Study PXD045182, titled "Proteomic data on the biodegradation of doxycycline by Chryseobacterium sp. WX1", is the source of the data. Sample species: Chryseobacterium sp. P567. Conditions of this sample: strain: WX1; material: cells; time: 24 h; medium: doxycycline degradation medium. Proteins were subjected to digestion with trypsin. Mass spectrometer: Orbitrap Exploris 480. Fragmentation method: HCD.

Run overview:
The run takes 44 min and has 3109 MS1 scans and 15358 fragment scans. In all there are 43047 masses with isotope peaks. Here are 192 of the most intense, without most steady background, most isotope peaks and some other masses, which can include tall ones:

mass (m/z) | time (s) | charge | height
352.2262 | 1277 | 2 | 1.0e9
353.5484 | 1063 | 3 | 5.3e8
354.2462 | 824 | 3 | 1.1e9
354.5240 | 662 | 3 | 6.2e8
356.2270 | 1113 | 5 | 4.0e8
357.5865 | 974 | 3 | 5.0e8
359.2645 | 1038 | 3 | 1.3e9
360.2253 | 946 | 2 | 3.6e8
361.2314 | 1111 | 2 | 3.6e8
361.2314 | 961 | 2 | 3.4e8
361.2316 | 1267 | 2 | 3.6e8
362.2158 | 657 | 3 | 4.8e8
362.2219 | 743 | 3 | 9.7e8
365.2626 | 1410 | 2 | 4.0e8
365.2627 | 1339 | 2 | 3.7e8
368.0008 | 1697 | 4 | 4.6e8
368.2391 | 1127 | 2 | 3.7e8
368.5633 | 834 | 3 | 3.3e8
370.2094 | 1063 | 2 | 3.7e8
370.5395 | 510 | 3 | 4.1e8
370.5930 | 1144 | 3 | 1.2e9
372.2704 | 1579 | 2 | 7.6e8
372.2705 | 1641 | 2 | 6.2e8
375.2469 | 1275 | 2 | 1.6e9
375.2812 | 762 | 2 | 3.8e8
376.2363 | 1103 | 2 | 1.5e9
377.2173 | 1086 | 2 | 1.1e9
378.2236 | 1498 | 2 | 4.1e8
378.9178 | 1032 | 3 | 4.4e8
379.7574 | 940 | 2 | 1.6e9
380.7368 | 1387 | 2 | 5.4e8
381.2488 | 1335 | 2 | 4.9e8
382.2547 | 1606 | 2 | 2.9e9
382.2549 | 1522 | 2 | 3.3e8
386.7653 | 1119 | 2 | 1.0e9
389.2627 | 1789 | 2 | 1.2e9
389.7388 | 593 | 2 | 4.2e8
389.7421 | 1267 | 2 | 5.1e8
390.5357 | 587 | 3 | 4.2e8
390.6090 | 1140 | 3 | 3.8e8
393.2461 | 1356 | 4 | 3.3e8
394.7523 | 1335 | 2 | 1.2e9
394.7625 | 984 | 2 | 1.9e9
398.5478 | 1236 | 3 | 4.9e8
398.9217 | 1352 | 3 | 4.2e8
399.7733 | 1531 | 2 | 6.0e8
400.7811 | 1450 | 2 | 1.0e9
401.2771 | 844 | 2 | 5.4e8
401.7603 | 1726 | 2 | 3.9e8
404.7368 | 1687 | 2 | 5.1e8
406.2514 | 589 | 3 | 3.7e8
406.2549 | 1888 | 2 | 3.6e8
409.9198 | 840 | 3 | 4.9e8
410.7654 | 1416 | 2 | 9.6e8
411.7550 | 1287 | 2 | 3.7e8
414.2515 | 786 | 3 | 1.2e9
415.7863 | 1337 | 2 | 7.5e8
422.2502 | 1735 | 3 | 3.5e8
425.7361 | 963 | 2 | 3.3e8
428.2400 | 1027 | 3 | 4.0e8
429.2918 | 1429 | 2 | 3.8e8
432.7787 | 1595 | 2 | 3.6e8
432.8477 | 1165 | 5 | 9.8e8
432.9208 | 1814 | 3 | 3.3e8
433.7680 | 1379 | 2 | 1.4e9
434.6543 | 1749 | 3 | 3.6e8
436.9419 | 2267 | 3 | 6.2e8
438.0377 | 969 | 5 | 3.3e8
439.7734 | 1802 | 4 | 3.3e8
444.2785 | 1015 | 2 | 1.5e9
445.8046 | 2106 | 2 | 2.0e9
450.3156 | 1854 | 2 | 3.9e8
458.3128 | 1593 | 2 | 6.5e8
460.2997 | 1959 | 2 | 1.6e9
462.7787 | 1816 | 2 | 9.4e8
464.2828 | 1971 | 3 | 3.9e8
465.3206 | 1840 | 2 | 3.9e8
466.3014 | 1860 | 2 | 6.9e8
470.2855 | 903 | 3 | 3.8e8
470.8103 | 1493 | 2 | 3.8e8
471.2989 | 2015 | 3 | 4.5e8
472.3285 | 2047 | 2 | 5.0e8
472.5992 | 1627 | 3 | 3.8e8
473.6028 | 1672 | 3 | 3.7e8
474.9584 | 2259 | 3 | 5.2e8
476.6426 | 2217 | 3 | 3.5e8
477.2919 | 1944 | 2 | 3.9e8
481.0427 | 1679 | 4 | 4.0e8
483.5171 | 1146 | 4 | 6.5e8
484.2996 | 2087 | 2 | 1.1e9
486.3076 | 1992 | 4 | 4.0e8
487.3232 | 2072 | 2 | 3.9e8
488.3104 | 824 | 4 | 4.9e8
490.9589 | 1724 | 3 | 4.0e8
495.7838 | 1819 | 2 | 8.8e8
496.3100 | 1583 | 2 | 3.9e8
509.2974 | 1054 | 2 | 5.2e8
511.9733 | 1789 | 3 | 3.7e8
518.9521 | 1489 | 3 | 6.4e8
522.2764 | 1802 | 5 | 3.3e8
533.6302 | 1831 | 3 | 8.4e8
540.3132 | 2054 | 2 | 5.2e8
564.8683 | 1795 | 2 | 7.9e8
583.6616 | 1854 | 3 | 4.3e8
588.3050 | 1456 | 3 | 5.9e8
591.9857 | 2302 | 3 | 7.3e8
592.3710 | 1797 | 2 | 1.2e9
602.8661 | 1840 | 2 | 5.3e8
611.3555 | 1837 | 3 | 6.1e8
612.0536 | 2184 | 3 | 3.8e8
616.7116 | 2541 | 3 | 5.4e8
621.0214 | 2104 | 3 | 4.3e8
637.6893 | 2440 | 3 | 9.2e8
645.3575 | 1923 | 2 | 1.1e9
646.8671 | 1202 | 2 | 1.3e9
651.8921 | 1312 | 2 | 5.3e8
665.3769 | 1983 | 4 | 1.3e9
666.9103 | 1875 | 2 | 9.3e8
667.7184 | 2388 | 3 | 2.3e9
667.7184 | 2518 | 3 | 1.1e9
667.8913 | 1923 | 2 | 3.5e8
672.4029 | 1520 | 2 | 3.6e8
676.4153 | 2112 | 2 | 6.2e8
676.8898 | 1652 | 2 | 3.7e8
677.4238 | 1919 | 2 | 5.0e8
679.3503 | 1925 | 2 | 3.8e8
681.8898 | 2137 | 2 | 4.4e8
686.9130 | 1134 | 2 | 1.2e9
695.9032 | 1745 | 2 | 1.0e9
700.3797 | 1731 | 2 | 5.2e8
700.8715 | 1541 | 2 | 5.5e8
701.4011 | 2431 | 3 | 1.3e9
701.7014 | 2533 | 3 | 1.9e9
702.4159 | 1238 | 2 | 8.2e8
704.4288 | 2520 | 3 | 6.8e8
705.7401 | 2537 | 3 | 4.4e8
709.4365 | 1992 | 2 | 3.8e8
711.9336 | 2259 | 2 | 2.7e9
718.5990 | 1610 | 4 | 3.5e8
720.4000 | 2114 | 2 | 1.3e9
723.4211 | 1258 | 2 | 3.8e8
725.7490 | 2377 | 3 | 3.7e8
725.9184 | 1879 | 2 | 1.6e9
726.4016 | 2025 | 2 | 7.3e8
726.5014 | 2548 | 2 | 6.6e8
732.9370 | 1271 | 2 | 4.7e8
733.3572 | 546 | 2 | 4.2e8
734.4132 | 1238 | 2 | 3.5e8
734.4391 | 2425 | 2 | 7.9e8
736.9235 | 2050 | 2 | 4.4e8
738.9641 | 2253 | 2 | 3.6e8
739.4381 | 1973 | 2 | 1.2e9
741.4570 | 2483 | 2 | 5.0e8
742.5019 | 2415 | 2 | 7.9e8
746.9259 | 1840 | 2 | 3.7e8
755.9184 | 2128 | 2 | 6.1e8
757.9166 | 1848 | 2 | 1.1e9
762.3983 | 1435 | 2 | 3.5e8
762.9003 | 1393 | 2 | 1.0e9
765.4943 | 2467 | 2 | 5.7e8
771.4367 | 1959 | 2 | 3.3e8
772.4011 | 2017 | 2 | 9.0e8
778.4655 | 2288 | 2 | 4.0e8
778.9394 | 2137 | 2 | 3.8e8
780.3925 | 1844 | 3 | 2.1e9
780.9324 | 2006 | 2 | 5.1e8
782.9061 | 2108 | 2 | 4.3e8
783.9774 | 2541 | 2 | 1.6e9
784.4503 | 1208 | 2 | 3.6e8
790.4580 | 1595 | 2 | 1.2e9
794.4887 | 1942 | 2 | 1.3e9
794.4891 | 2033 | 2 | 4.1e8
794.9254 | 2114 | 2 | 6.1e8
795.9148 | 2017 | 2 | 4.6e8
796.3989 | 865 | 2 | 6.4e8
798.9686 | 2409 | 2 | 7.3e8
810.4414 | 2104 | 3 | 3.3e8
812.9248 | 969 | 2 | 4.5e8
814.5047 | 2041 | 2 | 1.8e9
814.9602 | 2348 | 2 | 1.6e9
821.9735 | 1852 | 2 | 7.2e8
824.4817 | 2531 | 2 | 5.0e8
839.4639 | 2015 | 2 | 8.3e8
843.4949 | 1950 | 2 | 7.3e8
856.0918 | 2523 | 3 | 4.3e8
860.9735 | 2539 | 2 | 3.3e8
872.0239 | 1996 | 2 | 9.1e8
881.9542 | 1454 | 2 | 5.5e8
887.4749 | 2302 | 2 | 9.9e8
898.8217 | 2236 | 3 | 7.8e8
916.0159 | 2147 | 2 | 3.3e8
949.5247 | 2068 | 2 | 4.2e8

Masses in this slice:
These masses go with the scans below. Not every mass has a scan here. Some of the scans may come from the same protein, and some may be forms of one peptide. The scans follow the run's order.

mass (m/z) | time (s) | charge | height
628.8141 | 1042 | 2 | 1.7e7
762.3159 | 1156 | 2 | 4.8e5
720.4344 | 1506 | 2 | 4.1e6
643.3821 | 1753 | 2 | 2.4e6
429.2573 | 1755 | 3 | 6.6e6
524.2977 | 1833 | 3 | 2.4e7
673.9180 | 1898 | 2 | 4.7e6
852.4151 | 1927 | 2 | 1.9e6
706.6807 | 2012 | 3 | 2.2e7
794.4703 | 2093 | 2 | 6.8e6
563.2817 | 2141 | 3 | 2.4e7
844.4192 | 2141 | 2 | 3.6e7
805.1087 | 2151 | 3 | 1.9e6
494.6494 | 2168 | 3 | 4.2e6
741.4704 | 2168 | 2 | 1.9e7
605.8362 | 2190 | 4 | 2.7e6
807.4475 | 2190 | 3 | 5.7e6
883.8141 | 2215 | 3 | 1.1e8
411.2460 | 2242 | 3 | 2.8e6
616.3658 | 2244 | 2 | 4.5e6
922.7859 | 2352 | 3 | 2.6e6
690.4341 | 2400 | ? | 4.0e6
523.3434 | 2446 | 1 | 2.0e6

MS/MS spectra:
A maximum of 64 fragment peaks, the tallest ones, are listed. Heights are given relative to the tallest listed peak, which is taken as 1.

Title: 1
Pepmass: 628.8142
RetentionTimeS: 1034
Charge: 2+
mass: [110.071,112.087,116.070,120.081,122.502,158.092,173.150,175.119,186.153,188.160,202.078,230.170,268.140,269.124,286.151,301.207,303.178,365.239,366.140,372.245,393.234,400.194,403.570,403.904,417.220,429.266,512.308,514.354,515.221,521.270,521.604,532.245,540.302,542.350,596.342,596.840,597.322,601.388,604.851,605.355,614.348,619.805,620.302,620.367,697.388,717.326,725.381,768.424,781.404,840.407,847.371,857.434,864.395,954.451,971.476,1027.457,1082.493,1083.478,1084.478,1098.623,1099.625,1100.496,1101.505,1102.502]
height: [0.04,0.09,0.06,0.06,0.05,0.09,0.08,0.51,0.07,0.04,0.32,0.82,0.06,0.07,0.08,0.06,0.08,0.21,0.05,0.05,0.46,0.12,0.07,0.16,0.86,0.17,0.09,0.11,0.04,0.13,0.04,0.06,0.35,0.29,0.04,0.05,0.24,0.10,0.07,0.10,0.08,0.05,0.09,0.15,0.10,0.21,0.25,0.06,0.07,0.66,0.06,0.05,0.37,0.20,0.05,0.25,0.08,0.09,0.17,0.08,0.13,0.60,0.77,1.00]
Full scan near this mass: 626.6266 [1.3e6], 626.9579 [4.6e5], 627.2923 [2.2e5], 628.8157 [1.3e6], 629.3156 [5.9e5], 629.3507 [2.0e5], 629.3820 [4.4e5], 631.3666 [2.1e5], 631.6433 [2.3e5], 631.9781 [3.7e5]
Candidates, best first:
- [TMT6plex]-YFGQDNQR, 0.99
From: TonB-dependent receptor (EU348_08880, A0A411DLW0, Chryseobacterium indologenes)
Fragment ions:
  175.119 y1+
  303.178 y2+
  417.220 y3+
  532.245 y4+
  717.326 y6+
  864.395 y7+
  393.234 b1+
  540.302 b2+
  597.322 b3+
  725.381 b4+
  840.407 b5+
  954.451 b6+
  158.092 y1-NH3+
  286.151 y2-NH3+
  400.194 y3-NH3+
  515.221 y4-NH3+
  847.371 y7-NH3+
  365.239 a1+
  512.308 a2+
  697.388 a4+
  619.805 precursor-H2O++
  620.302 precursor-NH3++
  112.087 immonium R-NH3
  120.081 immonium F
  230.170 tag ion

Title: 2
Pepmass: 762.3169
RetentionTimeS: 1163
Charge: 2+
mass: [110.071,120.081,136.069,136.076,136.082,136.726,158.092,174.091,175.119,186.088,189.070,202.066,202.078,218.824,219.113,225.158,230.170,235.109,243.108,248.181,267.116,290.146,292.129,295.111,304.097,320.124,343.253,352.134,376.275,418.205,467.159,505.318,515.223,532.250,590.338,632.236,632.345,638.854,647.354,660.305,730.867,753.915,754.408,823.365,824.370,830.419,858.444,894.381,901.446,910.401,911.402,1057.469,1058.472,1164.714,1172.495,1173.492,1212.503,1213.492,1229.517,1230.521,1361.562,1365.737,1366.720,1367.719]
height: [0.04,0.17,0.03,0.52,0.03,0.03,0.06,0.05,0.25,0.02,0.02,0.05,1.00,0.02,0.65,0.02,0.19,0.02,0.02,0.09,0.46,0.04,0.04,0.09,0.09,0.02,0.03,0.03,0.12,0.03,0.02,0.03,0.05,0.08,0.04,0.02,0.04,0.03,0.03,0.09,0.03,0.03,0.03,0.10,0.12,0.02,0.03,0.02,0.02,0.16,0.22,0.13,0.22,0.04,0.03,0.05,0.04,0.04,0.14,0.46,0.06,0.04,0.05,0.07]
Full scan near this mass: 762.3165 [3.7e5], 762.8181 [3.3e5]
Candidates, best first:
- YMGDFSYQNQDR, 0.99
From: TonB-dependent receptor (EU348_08880, A0A411DLW0, Chryseobacterium indologenes)
Fragment ions:
  175.119 y1+
  290.146 y2+
  418.205 y3+
  532.250 y4+
  660.305 y5+
  823.365 y6+
  910.401 y7+
  1057.469 y8+
  1172.495 y9+
  1229.517 y10+
  295.111 b2+
  352.134 b3+
  467.159 b4+
  158.092 y1-NH3+
  515.223 y4-NH3+
  267.116 a2+
  304.097 int MGD
  320.124 int GDF
  120.081 immonium F
  136.076 immonium Y
  1173.492 y9+ M+1

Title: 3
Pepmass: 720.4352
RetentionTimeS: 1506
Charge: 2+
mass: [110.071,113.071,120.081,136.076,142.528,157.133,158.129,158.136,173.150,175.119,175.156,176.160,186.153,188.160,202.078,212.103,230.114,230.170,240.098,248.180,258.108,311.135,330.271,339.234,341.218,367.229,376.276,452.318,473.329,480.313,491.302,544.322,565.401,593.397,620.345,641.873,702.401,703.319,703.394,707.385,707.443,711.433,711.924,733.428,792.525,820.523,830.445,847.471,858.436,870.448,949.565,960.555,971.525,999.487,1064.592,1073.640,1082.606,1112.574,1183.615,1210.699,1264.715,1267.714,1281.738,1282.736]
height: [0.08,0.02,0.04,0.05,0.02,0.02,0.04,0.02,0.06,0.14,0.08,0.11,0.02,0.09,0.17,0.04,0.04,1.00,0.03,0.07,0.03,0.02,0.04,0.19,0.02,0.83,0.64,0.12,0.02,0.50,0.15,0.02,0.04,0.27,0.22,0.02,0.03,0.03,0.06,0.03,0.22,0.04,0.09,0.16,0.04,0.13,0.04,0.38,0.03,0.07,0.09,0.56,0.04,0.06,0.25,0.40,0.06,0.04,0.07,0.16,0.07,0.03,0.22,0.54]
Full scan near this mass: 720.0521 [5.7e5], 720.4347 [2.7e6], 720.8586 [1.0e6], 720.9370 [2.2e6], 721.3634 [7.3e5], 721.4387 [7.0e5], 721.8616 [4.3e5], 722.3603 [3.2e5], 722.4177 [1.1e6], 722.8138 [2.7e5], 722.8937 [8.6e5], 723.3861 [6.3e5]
Candidates, best first:
- [TMT6plex]-HIINIEDK[TMT6plex], 0.99
From: Periplasmic chaperone PpiD (EU348_13335, A0A411DP82, Chryseobacterium indologenes)
Fragment ions:
  376.276 y1+
  491.302 y2+
  620.345 y3+
  733.428 y4+
  847.471 y5+
  960.555 y6+
  1073.640 y7+
  367.229 b1+
  480.313 b2+
  593.397 b3+
  707.443 b4+
  820.523 b5+
  949.565 b6+
  1064.592 b7+
  830.445 y5-NH3+
  339.234 a1+
  452.318 a2+
  565.401 a3+
  792.525 a5+
  711.433 precursor-H2O++
  711.924 precursor-NH3++
  341.218 int IIN
  110.071 immonium H
  230.170 tag ion

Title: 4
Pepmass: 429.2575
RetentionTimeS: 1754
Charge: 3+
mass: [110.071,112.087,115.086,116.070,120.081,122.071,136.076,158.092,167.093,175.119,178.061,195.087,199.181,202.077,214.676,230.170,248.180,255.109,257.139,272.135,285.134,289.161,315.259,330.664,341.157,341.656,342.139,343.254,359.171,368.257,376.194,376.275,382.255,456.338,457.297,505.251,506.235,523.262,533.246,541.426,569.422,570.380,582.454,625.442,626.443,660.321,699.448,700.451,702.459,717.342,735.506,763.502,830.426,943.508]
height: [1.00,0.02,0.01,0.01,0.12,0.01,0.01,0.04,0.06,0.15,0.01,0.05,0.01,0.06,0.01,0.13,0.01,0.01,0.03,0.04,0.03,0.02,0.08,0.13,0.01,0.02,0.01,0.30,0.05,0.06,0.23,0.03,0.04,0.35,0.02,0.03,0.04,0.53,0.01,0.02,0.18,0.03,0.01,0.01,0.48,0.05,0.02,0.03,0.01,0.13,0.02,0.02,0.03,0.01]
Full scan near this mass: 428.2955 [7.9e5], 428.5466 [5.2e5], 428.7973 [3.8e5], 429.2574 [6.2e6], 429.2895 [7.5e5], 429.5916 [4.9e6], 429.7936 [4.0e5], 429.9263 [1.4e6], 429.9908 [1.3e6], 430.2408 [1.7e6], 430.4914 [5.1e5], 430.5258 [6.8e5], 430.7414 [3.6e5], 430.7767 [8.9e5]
Candidates, best first:
- [TMT6plex]-LILGHFSNR, 0.99
From: Ribonuclease Z (rnz, A0AAD0Z3C1, Chryseobacterium indologenes)
Fragment ions:
  175.119 y1+
  289.161 y2+
  376.194 y3+
  523.262 y4+
  660.321 y5+
  330.664 y5++
  717.342 y6+
  359.171 y6++
  830.426 y7+
  943.508 y8+
  343.254 b1+
  456.338 b2+
  569.422 b3+
  626.443 b4+
  763.502 b5+
  382.255 b5++
  158.092 y1-NH3+
  272.135 y2-NH3+
  505.251 y4-H2O+
  506.235 y4-NH3+
  315.259 a1+
  541.426 a3+
  735.506 a5+
  167.093 int GH-CO
  195.087 int GH
  257.139 int HF-CO
  285.134 int HF
  110.071 immonium H
  112.087 immonium R-NH3
  120.081 immonium F
  230.170 tag ion

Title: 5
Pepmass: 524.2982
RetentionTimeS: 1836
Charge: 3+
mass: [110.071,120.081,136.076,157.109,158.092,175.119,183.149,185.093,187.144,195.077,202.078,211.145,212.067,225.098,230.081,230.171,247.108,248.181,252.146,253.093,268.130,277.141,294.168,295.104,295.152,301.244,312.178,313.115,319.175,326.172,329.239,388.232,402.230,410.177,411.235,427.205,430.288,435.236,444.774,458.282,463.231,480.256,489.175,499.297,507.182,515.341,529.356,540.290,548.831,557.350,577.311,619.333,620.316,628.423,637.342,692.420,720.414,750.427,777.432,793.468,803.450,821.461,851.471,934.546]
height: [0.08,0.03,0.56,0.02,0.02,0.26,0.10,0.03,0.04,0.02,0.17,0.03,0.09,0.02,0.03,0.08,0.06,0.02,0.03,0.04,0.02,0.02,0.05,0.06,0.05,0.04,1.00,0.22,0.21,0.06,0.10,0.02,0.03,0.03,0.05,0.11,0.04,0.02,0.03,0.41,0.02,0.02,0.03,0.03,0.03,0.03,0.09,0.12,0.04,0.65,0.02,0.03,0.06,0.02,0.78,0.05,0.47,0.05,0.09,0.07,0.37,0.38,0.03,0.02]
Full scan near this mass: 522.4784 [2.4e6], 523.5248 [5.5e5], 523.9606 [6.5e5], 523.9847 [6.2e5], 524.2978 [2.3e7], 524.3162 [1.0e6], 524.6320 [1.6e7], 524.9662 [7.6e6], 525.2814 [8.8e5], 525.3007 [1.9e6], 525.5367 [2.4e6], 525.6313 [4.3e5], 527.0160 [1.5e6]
Candidates, best first:
- [TMT6plex]-VEVYTIPLDHR, 0.99
From: Ribonuclease Z (rnz, A0AAD0Z3C1, Chryseobacterium indologenes)
Fragment ions:
  175.119 y1+
  312.178 y2+
  427.205 y3+
  540.290 y4+
  637.342 y5+
  319.175 y5++
  750.427 y6+
  851.471 y7+
  329.239 b1+
  458.282 b2+
  557.350 b3+
  720.414 b4+
  821.461 b5+
  934.546 b6+
  157.109 y1-H2O+
  158.092 y1-NH3+
  294.168 y2-H2O+
  295.152 y2-NH3+
  410.177 y3-NH3+
  619.333 y5-H2O+
  620.316 y5-NH3+
  803.450 b5-H2O+
  301.244 a1+
  430.288 a2+
  529.356 a3+
  692.420 a4+
  793.468 a5+
  183.149 int IP-CO
  211.145 int IP
  225.098 int DH-CO
  253.093 int DH
  326.172 int PLD
  463.231 int PLDH
  110.071 immonium H
  136.076 immonium Y
  230.171 tag ion

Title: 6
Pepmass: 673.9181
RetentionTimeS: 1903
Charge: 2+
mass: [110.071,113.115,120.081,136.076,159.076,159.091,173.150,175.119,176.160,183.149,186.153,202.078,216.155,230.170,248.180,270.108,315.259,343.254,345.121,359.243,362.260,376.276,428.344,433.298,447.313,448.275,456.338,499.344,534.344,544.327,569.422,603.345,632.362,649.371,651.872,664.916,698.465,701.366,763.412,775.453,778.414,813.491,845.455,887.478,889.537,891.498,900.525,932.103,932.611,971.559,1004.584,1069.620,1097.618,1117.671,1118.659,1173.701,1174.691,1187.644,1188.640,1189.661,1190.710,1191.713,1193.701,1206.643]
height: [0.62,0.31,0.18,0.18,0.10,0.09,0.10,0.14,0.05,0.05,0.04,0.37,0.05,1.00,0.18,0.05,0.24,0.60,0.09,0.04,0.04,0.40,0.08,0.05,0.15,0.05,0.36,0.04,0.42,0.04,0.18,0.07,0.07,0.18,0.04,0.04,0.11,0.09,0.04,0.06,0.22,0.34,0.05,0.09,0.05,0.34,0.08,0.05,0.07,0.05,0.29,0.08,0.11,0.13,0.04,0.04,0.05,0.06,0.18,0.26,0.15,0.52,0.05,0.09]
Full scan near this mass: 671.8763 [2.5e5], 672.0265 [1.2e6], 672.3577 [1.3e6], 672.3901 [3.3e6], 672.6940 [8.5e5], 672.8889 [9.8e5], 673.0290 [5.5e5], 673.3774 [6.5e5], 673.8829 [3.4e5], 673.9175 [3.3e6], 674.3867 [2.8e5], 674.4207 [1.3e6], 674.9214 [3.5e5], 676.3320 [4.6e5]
Candidates, best first:
- [TMT6plex]-LILEDSAK[TMT6plex], 0.99
From: Enoyl-CoA hydratase/isomerase family protein (EG352_18040, A0AAD1DW61, Chryseobacterium indologenes)
Fragment ions:
  376.276 y1+
  447.313 y2+
  534.344 y3+
  649.371 y4+
  778.414 y5+
  891.498 y6+
  1004.584 y7+
  343.254 b1+
  456.338 b2+
  569.422 b3+
  698.465 b4+
  813.491 b5+
  900.525 b6+
  971.559 b7+
  315.259 a1+
  428.344 a2+
  664.916 precursor-H2O++
  230.170 tag ion

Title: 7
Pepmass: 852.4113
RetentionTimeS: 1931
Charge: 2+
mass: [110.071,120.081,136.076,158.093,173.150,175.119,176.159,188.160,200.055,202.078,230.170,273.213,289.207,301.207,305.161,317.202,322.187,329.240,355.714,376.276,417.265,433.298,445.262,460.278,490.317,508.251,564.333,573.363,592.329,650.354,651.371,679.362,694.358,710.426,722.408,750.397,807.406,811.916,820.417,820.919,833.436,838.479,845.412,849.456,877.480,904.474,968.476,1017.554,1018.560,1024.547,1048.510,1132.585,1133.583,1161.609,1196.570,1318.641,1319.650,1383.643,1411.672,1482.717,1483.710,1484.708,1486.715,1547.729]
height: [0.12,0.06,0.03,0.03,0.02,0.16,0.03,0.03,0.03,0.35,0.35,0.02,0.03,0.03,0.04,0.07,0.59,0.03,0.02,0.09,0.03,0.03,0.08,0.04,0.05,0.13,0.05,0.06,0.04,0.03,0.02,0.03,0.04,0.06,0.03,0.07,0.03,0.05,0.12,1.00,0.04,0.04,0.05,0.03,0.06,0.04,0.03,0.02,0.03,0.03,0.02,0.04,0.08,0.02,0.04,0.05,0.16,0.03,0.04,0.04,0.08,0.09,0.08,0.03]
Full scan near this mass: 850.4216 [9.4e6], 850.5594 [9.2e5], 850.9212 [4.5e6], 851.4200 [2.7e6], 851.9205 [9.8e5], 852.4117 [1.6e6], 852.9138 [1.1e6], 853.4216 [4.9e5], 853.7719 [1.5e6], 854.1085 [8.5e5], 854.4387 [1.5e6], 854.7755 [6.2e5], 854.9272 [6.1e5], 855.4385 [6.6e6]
Candidates, best first:
- [TMT6plex]-SQFSAM[Oxidation]AIDADFR, 0.90
From: Enoyl-CoA hydratase/isomerase family protein (EG352_18040, A0AAD1DW61, Chryseobacterium indologenes)
Fragment ions:
  175.119 y1+
  322.187 y2+
  508.251 y4+
  807.406 y7+
  317.202 b1+
  445.262 b2+
  592.329 b3+
  679.362 b4+
  750.397 b5+
  968.476 b7+
  158.093 y1-NH3+
  305.161 y2-NH3+
  1048.510 y10-CH4SO+
  833.436 b6-CH4SO+
  904.474 b7-CH4SO+
  1017.554 b8-CH4SO+
  1132.585 b9-CH4SO+
  1318.641 b11-CH4SO+
  289.207 a1+
  417.265 a2+
  564.333 a3+
  651.371 a4+
  722.408 a5+
  820.417 precursor-CH4SO++
  120.081 immonium F
  230.170 tag ion

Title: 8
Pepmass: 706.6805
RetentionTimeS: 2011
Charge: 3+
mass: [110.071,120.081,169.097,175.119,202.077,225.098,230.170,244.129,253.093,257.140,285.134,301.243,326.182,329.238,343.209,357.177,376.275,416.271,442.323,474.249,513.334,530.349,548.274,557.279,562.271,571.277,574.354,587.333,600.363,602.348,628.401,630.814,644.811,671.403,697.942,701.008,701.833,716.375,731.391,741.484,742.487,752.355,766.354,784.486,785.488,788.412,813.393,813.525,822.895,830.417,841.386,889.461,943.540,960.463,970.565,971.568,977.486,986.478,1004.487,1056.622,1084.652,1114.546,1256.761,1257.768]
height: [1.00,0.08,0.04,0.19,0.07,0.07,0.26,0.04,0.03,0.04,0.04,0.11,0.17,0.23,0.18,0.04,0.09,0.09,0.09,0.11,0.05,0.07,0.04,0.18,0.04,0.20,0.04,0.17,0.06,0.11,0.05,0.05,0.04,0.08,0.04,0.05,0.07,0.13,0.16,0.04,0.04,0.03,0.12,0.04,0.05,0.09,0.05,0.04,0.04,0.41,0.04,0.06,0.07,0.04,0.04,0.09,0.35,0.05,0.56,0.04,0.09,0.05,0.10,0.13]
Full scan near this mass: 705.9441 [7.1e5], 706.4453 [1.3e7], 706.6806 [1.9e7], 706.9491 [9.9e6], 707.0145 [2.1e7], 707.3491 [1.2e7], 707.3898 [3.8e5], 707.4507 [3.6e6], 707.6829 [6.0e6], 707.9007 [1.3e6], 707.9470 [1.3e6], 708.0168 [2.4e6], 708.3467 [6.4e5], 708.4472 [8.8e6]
Candidates, best first:
- [TMT6plex]-VSWEGTDHFNELMPAR, 0.99
From: Enoyl-CoA hydratase/isomerase family protein (EG352_18040, A0AAD1DW61, Chryseobacterium indologenes)
Fragment ions:
  175.119 y1+
  343.209 y3+
  474.249 y4+
  587.333 y5+
  716.375 y6+
  830.417 y7+
  977.486 y8+
  1114.546 y9+
  329.238 b1+
  416.271 b2+
  602.348 b3+
  731.391 b4+
  788.412 b5+
  889.461 b6+
  1004.487 b7+
  571.277 b8++
  644.811 b9++
  701.833 b10++
  766.354 b11++
  822.895 b12++
  326.182 y3-NH3+
  813.393 y7-NH3+
  960.463 y8-NH3+
  986.478 b7-H2O+
  562.271 b8-H2O++
  301.243 a1+
  574.354 a3+
  701.008 precursor-NH3+++
  169.097 int PA
  225.098 int DH-CO
  253.093 int DH
  257.140 int HF-CO
  285.134 int HF
  357.177 int NEL
  110.071 immonium H
  120.081 immonium F
  230.170 tag ion

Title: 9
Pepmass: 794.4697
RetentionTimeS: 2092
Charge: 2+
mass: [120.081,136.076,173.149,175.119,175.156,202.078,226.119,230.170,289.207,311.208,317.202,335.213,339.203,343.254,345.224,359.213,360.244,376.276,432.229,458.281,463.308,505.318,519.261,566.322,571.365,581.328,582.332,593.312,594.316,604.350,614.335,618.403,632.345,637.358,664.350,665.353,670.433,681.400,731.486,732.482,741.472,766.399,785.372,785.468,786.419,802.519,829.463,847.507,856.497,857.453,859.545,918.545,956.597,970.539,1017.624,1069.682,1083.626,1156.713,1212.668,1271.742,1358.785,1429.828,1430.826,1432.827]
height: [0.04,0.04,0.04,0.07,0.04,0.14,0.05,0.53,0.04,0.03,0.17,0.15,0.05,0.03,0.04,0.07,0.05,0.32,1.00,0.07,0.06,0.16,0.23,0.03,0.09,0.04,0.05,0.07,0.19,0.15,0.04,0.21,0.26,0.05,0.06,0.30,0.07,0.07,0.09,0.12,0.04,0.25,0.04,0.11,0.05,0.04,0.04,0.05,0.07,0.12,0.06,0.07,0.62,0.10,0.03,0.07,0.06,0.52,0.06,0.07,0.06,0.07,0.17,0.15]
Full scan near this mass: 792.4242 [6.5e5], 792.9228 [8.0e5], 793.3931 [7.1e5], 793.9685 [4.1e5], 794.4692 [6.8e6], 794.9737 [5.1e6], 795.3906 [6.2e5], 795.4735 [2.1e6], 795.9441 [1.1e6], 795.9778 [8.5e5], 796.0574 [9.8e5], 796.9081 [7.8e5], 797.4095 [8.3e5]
Candidates, best first:
- [TMT6plex]-SN[Deamidated]SLPGAILEK[TMT6plex], 0.99
From: Enoyl-CoA hydratase/isomerase family protein (EG352_18040, A0AAD1DW61, Chryseobacterium indologenes)
Fragment ions:
  376.276 y1+
  505.318 y2+
  618.403 y3+
  731.486 y4+
  802.519 y5+
  859.545 y6+
  956.597 y7+
  1069.682 y8+
  1156.713 y9+
  1271.742 y10+
  317.202 b1+
  432.229 b2+
  519.261 b3+
  632.345 b4+
  786.419 b6+
  857.453 b7+
  970.539 b8+
  1083.626 b9+
  1212.668 b10+
  614.335 b4-H2O+
  289.207 a1+
  604.350 a4+
  829.463 a7+
  785.468 precursor-H2O++
  226.119 int PGA
  339.203 int LPGA
  581.328 int PGAILE
  230.170 tag ion

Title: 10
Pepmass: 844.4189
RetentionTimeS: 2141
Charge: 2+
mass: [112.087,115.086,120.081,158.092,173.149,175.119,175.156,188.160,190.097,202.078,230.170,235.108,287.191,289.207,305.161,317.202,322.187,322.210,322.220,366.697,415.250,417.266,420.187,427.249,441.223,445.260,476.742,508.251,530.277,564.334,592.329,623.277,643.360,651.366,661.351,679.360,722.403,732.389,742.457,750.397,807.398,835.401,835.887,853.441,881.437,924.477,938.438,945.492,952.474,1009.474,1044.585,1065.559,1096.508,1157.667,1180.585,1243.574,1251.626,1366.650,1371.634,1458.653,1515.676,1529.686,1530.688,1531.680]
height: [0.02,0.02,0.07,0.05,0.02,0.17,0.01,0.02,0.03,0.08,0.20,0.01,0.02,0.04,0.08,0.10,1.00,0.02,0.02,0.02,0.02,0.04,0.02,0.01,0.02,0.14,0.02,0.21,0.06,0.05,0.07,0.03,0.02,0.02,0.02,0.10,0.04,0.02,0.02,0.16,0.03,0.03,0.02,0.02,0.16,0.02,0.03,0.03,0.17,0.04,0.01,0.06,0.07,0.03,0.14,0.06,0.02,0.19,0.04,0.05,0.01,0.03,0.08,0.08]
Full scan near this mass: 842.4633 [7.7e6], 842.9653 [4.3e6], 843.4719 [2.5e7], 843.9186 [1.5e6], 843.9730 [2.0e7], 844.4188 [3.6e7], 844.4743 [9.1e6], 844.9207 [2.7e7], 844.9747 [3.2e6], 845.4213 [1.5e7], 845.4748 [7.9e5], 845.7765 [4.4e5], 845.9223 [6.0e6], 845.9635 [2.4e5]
Relative to scan 7, the neutral mass is about 15.98 Da lighter. Shared peaks include that scan's b2+, b3+, b4+, b5+, y1+, y2+, y4+ and y7+. Moved by the same mass: scan 7's b7+ to 952.474.
Candidates, best first:
- [TMT6plex]-SQFSAMAIDADFR, 0.99
From: Enoyl-CoA hydratase/isomerase family protein (EG352_18040, A0AAD1DW61, Chryseobacterium indologenes)
Fragment ions:
  175.119 y1+
  322.187 y2+
  508.251 y4+
  623.277 y5+
  807.398 y7+
  938.438 y8+
  1009.474 y9+
  1096.508 y10+
  1243.574 y11+
  1371.634 y12+
  317.202 b1+
  445.260 b2+
  592.329 b3+
  679.360 b4+
  750.397 b5+
  881.437 b6+
  952.474 b7+
  1065.559 b8+
  1180.585 b9+
  1251.626 b10+
  1366.650 b11+
  158.092 y1-NH3+
  305.161 y2-NH3+
  420.187 y3-NH3+
  427.249 b2-H2O+
  661.351 b4-H2O+
  732.389 b5-H2O+
  289.207 a1+
  417.266 a2+
  564.334 a3+
  651.366 a4+
  722.403 a5+
  853.441 a6+
  924.477 a7+
  235.108 int FS
  112.087 immonium R-NH3
  120.081 immonium F
  230.170 tag ion

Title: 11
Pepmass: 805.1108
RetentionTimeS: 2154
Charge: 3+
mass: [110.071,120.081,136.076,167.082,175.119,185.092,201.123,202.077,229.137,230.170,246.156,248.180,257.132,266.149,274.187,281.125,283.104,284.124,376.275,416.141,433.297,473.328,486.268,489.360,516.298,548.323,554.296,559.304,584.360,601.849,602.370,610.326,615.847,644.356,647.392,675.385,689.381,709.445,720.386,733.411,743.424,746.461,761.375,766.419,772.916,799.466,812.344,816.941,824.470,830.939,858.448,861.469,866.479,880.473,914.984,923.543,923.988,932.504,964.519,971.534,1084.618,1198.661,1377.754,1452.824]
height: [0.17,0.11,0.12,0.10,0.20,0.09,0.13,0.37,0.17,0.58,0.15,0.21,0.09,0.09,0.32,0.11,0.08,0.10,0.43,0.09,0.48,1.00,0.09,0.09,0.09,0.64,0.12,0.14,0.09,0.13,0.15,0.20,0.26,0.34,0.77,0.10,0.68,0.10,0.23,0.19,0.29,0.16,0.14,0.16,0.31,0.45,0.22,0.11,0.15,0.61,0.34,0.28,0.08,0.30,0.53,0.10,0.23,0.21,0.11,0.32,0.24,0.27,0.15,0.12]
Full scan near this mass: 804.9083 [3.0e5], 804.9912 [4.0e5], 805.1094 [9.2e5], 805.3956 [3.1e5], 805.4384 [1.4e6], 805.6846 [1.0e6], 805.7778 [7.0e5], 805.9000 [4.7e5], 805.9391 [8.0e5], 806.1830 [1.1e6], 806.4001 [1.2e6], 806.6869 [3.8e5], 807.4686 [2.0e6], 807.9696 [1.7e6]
Candidates, best first:
- [TMT6plex]-QSAQVN[Deamidated]LLNPSVAGAMEPK[TMT6plex], 0.65
- [TMT6plex]-QSAQVN[Deamidated]ILNPSVAGAMEPK[TMT6plex], 0.30
The I/L forms fit the peaks equally well.
From: Periplasmic chaperone PpiD (EU348_13335, A0A411DP82, Chryseobacterium indologenes)
Fragment ions under the best match:
  376.275 y1+
  473.328 y2+
  602.370 y3+
  733.411 y4+
  861.469 y6+
  932.504 y7+
  516.298 b3+
  644.356 b4+
  743.424 b5+
  858.448 b6+
  971.534 b7+
  1084.618 b8+
  1198.661 b9+
  584.360 y3-H2O+
  230.170 tag ion

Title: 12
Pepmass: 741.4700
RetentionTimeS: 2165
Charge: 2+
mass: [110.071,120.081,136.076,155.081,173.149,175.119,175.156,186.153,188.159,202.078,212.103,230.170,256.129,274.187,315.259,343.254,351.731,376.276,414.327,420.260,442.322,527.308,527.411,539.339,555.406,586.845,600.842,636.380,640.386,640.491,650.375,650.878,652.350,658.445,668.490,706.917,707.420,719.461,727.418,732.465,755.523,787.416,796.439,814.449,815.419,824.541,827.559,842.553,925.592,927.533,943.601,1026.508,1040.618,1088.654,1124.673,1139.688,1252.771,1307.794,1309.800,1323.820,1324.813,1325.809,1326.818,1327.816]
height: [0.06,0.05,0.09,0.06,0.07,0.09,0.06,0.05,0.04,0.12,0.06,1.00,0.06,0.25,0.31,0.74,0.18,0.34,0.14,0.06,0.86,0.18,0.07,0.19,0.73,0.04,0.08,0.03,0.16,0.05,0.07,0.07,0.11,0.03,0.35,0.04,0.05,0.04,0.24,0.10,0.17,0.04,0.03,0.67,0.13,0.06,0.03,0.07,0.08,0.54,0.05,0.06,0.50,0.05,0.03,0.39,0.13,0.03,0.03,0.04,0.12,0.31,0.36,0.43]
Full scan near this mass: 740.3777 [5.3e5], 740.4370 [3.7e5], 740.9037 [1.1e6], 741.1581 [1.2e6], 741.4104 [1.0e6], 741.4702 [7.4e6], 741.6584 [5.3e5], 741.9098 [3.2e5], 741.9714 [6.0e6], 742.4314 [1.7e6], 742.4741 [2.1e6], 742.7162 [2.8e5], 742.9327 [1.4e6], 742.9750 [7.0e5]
Candidates, best first:
- [TMT6plex]-LVIISSTYK[TMT6plex], 0.99
From: Alpha/beta hydrolase (EU348_21040, A0A411DT76, Chryseobacterium indologenes)
Fragment ions:
  376.276 y1+
  539.339 y2+
  640.386 y3+
  727.418 y4+
  814.449 y5+
  927.533 y6+
  1040.618 y7+
  1139.688 y8+
  343.254 b1+
  442.322 b2+
  555.406 b3+
  668.490 b4+
  755.523 b5+
  842.553 b6+
  943.601 b7+
  796.439 y5-H2O+
  824.541 b6-H2O+
  925.592 b7-H2O+
  1088.654 b8-H2O+
  315.259 a1+
  414.327 a2+
  527.411 a3+
  640.491 a4+
  732.465 precursor-H2O++
  136.076 immonium Y
  230.170 tag ion

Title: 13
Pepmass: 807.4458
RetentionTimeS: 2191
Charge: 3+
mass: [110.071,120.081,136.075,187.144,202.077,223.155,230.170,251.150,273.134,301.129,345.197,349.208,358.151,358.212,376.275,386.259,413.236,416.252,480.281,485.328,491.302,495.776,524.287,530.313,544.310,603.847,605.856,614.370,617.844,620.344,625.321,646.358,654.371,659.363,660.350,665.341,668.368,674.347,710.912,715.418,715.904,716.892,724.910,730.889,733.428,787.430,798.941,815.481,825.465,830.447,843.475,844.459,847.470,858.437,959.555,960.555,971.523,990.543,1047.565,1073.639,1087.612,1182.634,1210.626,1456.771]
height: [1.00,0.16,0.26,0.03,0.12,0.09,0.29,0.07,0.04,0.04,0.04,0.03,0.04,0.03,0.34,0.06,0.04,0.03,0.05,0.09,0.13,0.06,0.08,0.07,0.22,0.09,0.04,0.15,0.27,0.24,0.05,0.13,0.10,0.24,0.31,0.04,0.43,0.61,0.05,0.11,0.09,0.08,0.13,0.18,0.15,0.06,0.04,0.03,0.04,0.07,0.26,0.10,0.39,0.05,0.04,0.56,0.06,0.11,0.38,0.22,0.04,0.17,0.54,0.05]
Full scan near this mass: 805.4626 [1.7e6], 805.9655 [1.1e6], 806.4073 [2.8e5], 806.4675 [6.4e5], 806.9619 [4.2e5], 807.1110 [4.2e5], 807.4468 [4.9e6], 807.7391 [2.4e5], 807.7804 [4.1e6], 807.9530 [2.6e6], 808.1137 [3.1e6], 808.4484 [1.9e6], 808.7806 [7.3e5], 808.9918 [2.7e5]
Against scan 3, this peptide measures about 980.46 Da heavier. Recurring here: that scan's y1+, y2+, y3+, y4+, y5+, y6+ and y7+.
Candidates, best first:
- [TMT6plex]-GVVETQFGYHIINIEDK[TMT6plex], 0.99
From: Periplasmic chaperone PpiD (EU348_13335, A0A411DP82, Chryseobacterium indologenes)
Fragment ions:
  376.275 y1+
  491.302 y2+
  620.344 y3+
  733.428 y4+
  847.470 y5+
  960.555 y6+
  1073.639 y7+
  605.856 y8++
  386.259 b2+
  485.328 b3+
  614.370 b4+
  715.418 b5+
  843.475 b6+
  990.543 b7+
  1047.565 b8+
  1210.626 b9+
  674.347 b10++
  730.889 b11++
  787.430 b12++
  844.459 b13++
  358.212 y4-H2O++
  830.447 y5-NH3+
  825.465 b6-H2O+
  665.341 b10-H2O++
  815.481 a6+
  1182.634 a9+
  223.155 int HI-CO
  251.150 int HI
  273.134 int YH-CO
  301.129 int YH
  358.151 int GYH
  110.071 immonium H
  120.081 immonium F
  136.075 immonium Y
  230.170 tag ion

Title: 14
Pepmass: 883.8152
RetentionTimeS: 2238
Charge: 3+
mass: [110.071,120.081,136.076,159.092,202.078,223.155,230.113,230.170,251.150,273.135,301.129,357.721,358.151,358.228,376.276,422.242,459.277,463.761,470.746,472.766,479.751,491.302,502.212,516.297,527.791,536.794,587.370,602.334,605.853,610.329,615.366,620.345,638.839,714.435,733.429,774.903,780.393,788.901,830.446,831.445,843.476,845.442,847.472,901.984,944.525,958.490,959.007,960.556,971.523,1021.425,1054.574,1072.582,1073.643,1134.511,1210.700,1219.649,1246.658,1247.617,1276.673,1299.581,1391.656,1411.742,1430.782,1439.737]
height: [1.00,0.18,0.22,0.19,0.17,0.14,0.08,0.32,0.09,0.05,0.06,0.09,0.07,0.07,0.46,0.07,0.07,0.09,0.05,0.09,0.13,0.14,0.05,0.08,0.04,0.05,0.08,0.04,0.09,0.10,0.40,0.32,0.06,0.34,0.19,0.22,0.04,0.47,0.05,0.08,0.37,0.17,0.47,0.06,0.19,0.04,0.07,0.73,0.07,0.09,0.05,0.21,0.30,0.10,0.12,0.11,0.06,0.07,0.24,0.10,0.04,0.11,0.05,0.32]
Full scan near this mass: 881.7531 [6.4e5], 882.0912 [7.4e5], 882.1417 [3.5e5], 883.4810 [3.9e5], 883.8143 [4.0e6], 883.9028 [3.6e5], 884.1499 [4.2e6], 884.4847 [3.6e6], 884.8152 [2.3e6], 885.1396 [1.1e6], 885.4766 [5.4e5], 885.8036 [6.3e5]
Compared with scan 13, this peptide measures about 229.11 Da heavier. Recurring here: scan 13's y1+, y2+, y3+, y4+, y5+, y6+, y7+ and y8++. Shifted by that mass: that scan's b2+ to 615.366 (b5+ here), b3+ to 714.435 (b6+ here), b4+ to 843.476 (b7+ here), b5+ to 944.525 (b8+ here), b6+ to 1072.582 (b9+ here).
Candidates, best first:
- [TMT6plex]-GATGVVETQFGYHIINIEDK[TMT6plex], 0.99
From: Periplasmic chaperone PpiD (EU348_13335, A0A411DP82, Chryseobacterium indologenes)
Fragment ions:
  376.276 y1+
  491.302 y2+
  620.345 y3+
  733.429 y4+
  847.472 y5+
  960.556 y6+
  1073.643 y7+
  1210.700 y8+
  605.853 y8++
  1430.782 y10+
  358.228 b2+
  459.277 b3+
  516.297 b4+
  615.366 b5+
  714.435 b6+
  843.476 b7+
  944.525 b8+
  1072.582 b9+
  1219.649 b10+
  1276.673 b11+
  1439.737 b12+
  788.901 b13++
  845.442 b14++
  901.984 b15++
  959.007 b16++
  602.334 y3-H2O+
  830.446 y5-NH3+
  1054.574 b9-H2O+
  780.393 b13-NH3++
  587.370 a5+
  1411.742 a12+
  223.155 int HI-CO
  230.113 int TQ
  251.150 int HI
  273.135 int YH-CO
  301.129 int YH
  358.151 int GYH
  110.071 immonium H
  120.081 immonium F
  136.076 immonium Y
  230.170 tag ion

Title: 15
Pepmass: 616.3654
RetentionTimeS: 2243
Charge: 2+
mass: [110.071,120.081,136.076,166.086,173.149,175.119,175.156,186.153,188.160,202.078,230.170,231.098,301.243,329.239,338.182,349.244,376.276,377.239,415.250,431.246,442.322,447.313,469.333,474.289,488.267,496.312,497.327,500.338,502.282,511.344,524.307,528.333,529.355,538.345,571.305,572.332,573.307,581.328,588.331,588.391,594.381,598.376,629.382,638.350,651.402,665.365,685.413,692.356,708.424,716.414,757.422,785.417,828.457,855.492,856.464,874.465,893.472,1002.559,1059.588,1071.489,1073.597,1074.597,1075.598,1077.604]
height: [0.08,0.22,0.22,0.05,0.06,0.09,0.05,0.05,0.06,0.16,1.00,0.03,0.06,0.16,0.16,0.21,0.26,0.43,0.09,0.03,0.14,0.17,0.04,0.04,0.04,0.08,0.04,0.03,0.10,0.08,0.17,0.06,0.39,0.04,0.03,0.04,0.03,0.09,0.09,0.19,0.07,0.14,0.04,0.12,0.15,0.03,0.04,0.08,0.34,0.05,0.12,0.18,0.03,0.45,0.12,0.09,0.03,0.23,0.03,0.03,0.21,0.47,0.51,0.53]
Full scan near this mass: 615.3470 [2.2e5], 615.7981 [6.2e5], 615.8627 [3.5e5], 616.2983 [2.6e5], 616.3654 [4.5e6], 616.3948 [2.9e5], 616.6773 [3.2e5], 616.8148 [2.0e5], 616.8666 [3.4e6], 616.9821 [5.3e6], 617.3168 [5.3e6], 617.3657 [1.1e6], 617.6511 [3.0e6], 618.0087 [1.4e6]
Candidates, best first:
- [TMT6plex]-FFGGFAK[TMT6plex], 0.99
From: Enoyl-CoA hydratase/isomerase family protein (EG352_18040, A0AAD1DW61, Chryseobacterium indologenes)
Fragment ions:
  376.276 y1+
  447.313 y2+
  594.381 y3+
  651.402 y4+
  708.424 y5+
  855.492 y6+
  377.239 b1+
  524.307 b2+
  581.328 b3+
  638.350 b4+
  785.417 b5+
  349.244 a1+
  496.312 a2+
  757.422 a5+
  120.081 immonium F
  230.170 tag ion

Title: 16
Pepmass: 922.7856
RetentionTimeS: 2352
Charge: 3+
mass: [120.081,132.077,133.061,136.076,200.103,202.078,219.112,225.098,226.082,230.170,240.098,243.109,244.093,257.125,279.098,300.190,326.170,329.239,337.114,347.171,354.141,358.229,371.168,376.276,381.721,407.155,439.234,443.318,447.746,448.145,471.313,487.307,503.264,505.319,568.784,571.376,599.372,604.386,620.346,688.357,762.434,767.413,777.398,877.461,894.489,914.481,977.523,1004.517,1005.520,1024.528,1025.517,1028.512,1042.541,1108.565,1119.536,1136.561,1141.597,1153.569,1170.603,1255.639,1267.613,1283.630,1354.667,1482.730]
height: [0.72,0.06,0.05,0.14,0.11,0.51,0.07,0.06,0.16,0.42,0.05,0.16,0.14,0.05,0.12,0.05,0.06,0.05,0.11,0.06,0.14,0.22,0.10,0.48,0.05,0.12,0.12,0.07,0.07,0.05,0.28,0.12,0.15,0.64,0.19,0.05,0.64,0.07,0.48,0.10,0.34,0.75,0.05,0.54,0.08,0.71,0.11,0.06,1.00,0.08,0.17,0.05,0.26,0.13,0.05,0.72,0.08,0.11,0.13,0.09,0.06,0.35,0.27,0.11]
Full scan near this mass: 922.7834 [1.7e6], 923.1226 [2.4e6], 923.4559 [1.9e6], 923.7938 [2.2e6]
Candidates, best first:
- [TMT6plex]-QIQYDQMFAQNQQFFDEK[TMT6plex], 0.90
From: Periplasmic chaperone PpiD (EU348_13335, A0A411DP82, Chryseobacterium indologenes)
Fragment ions:
  376.276 y1+
  505.319 y2+
  620.346 y3+
  767.413 y4+
  914.481 y5+
  1042.541 y6+
  1170.603 y7+
  358.229 b1+
  471.313 b2+
  599.372 b3+
  762.434 b4+
  877.461 b5+
  1005.520 b6+
  1136.561 b7+
  1283.630 b8+
  1354.667 b9+
  1482.730 b10+
  487.307 y2-H2O+
  1024.528 y6-H2O+
  1025.517 y6-NH3+
  1153.569 y7-NH3+
  1267.613 y8-NH3+
  1119.536 b7-NH3+
  443.318 a2+
  571.376 a3+
  977.523 a6+
  1108.565 a7+
  1255.639 a8+
  200.103 int AQ
  219.112 int FA
  243.109 int QN
  244.093 int DQ
  257.125 int QQ
  279.098 int YD
  347.171 int FAQ
  371.168 int QNQ
  407.155 int QYD
  120.081 immonium F
  136.076 immonium Y
  230.170 tag ion

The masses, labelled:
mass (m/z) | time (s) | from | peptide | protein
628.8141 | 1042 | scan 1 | [TMT6plex]-YFGQDNQR | TonB-dependent receptor (A0A411DLW0)
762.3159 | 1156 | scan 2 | YMGDFSYQNQDR | TonB-dependent receptor (A0A411DLW0)
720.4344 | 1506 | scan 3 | [TMT6plex]-HIINIEDK[TMT6plex] | Periplasmic chaperone PpiD (A0A411DP82)
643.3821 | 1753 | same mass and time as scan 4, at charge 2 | [TMT6plex]-LILGHFSNR | rnz
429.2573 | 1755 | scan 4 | [TMT6plex]-LILGHFSNR | rnz
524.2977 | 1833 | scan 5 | [TMT6plex]-VEVYTIPLDHR | rnz
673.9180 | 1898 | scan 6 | [TMT6plex]-LILEDSAK[TMT6plex] | Enoyl-CoA hydratase/isomerase family protein (A0AAD1DW61)
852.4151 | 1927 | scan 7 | [TMT6plex]-SQFSAM[Oxidation]AIDADFR | Enoyl-CoA hydratase/isomerase family protein (A0AAD1DW61)
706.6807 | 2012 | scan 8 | [TMT6plex]-VSWEGTDHFNELMPAR | Enoyl-CoA hydratase/isomerase family protein (A0AAD1DW61)
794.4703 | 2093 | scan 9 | [TMT6plex]-SN[Deamidated]SLPGAILEK[TMT6plex] | Enoyl-CoA hydratase/isomerase family protein (A0AAD1DW61)
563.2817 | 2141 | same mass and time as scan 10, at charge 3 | [TMT6plex]-SQFSAMAIDADFR | Enoyl-CoA hydratase/isomerase family protein (A0AAD1DW61)
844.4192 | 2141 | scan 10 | [TMT6plex]-SQFSAMAIDADFR | Enoyl-CoA hydratase/isomerase family protein (A0AAD1DW61)
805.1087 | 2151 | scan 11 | [TMT6plex]-QSAQVN[Deamidated]LLNPSVAGAMEPK[TMT6plex] (I or L uncertain) | Periplasmic chaperone PpiD (A0A411DP82)
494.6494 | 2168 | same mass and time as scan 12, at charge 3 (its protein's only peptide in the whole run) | [TMT6plex]-LVIISSTYK[TMT6plex] | Alpha/beta hydrolase (A0A411DT76) (rests on one peptide)
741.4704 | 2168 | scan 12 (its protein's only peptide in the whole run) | [TMT6plex]-LVIISSTYK[TMT6plex] | Alpha/beta hydrolase (A0A411DT76) (rests on one peptide)
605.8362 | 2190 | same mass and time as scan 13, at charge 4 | [TMT6plex]-GVVETQFGYHIINIEDK[TMT6plex] | Periplasmic chaperone PpiD (A0A411DP82)
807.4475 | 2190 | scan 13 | [TMT6plex]-GVVETQFGYHIINIEDK[TMT6plex] | Periplasmic chaperone PpiD (A0A411DP82)
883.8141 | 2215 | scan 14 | [TMT6plex]-GATGVVETQFGYHIINIEDK[TMT6plex] | Periplasmic chaperone PpiD (A0A411DP82)
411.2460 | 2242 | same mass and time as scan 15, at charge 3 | [TMT6plex]-FFGGFAK[TMT6plex] | Enoyl-CoA hydratase/isomerase family protein (A0AAD1DW61)
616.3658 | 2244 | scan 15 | [TMT6plex]-FFGGFAK[TMT6plex] | Enoyl-CoA hydratase/isomerase family protein (A0AAD1DW61)
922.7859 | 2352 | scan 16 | [TMT6plex]-QIQYDQMFAQNQQFFDEK[TMT6plex] | Periplasmic chaperone PpiD (A0A411DP82)
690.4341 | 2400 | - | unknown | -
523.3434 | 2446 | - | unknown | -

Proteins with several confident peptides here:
- Scans 1 and 2: 2 peptides of TonB-dependent receptor (EU348_08880, A0A411DLW0, Chryseobacterium indologenes). These scans cover residues 226-233 and 317-328 of its 701 residues.
- Scans 3, 11, 13, 14 and 16: 5 peptides of Periplasmic chaperone PpiD (EU348_13335, A0A411DP82, Chryseobacterium indologenes). These scans cover residues 110-127, 430-449 and 614-632 of its 717 residues.
- Scans 4 and 5: 2 peptides of Ribonuclease Z (rnz, A0AAD0Z3C1, Chryseobacterium indologenes). These scans cover residues 133-143 and 267-275 of its 304 residues.
- Scans 6, 7, 8, 9, 10 and 15: 5 peptides of Enoyl-CoA hydratase/isomerase family protein (EG352_18040, A0AAD1DW61, Chryseobacterium indologenes). These scans cover residues 23-33, 81-87, 154-166, 212-227 and 234-241 of its 254 residues.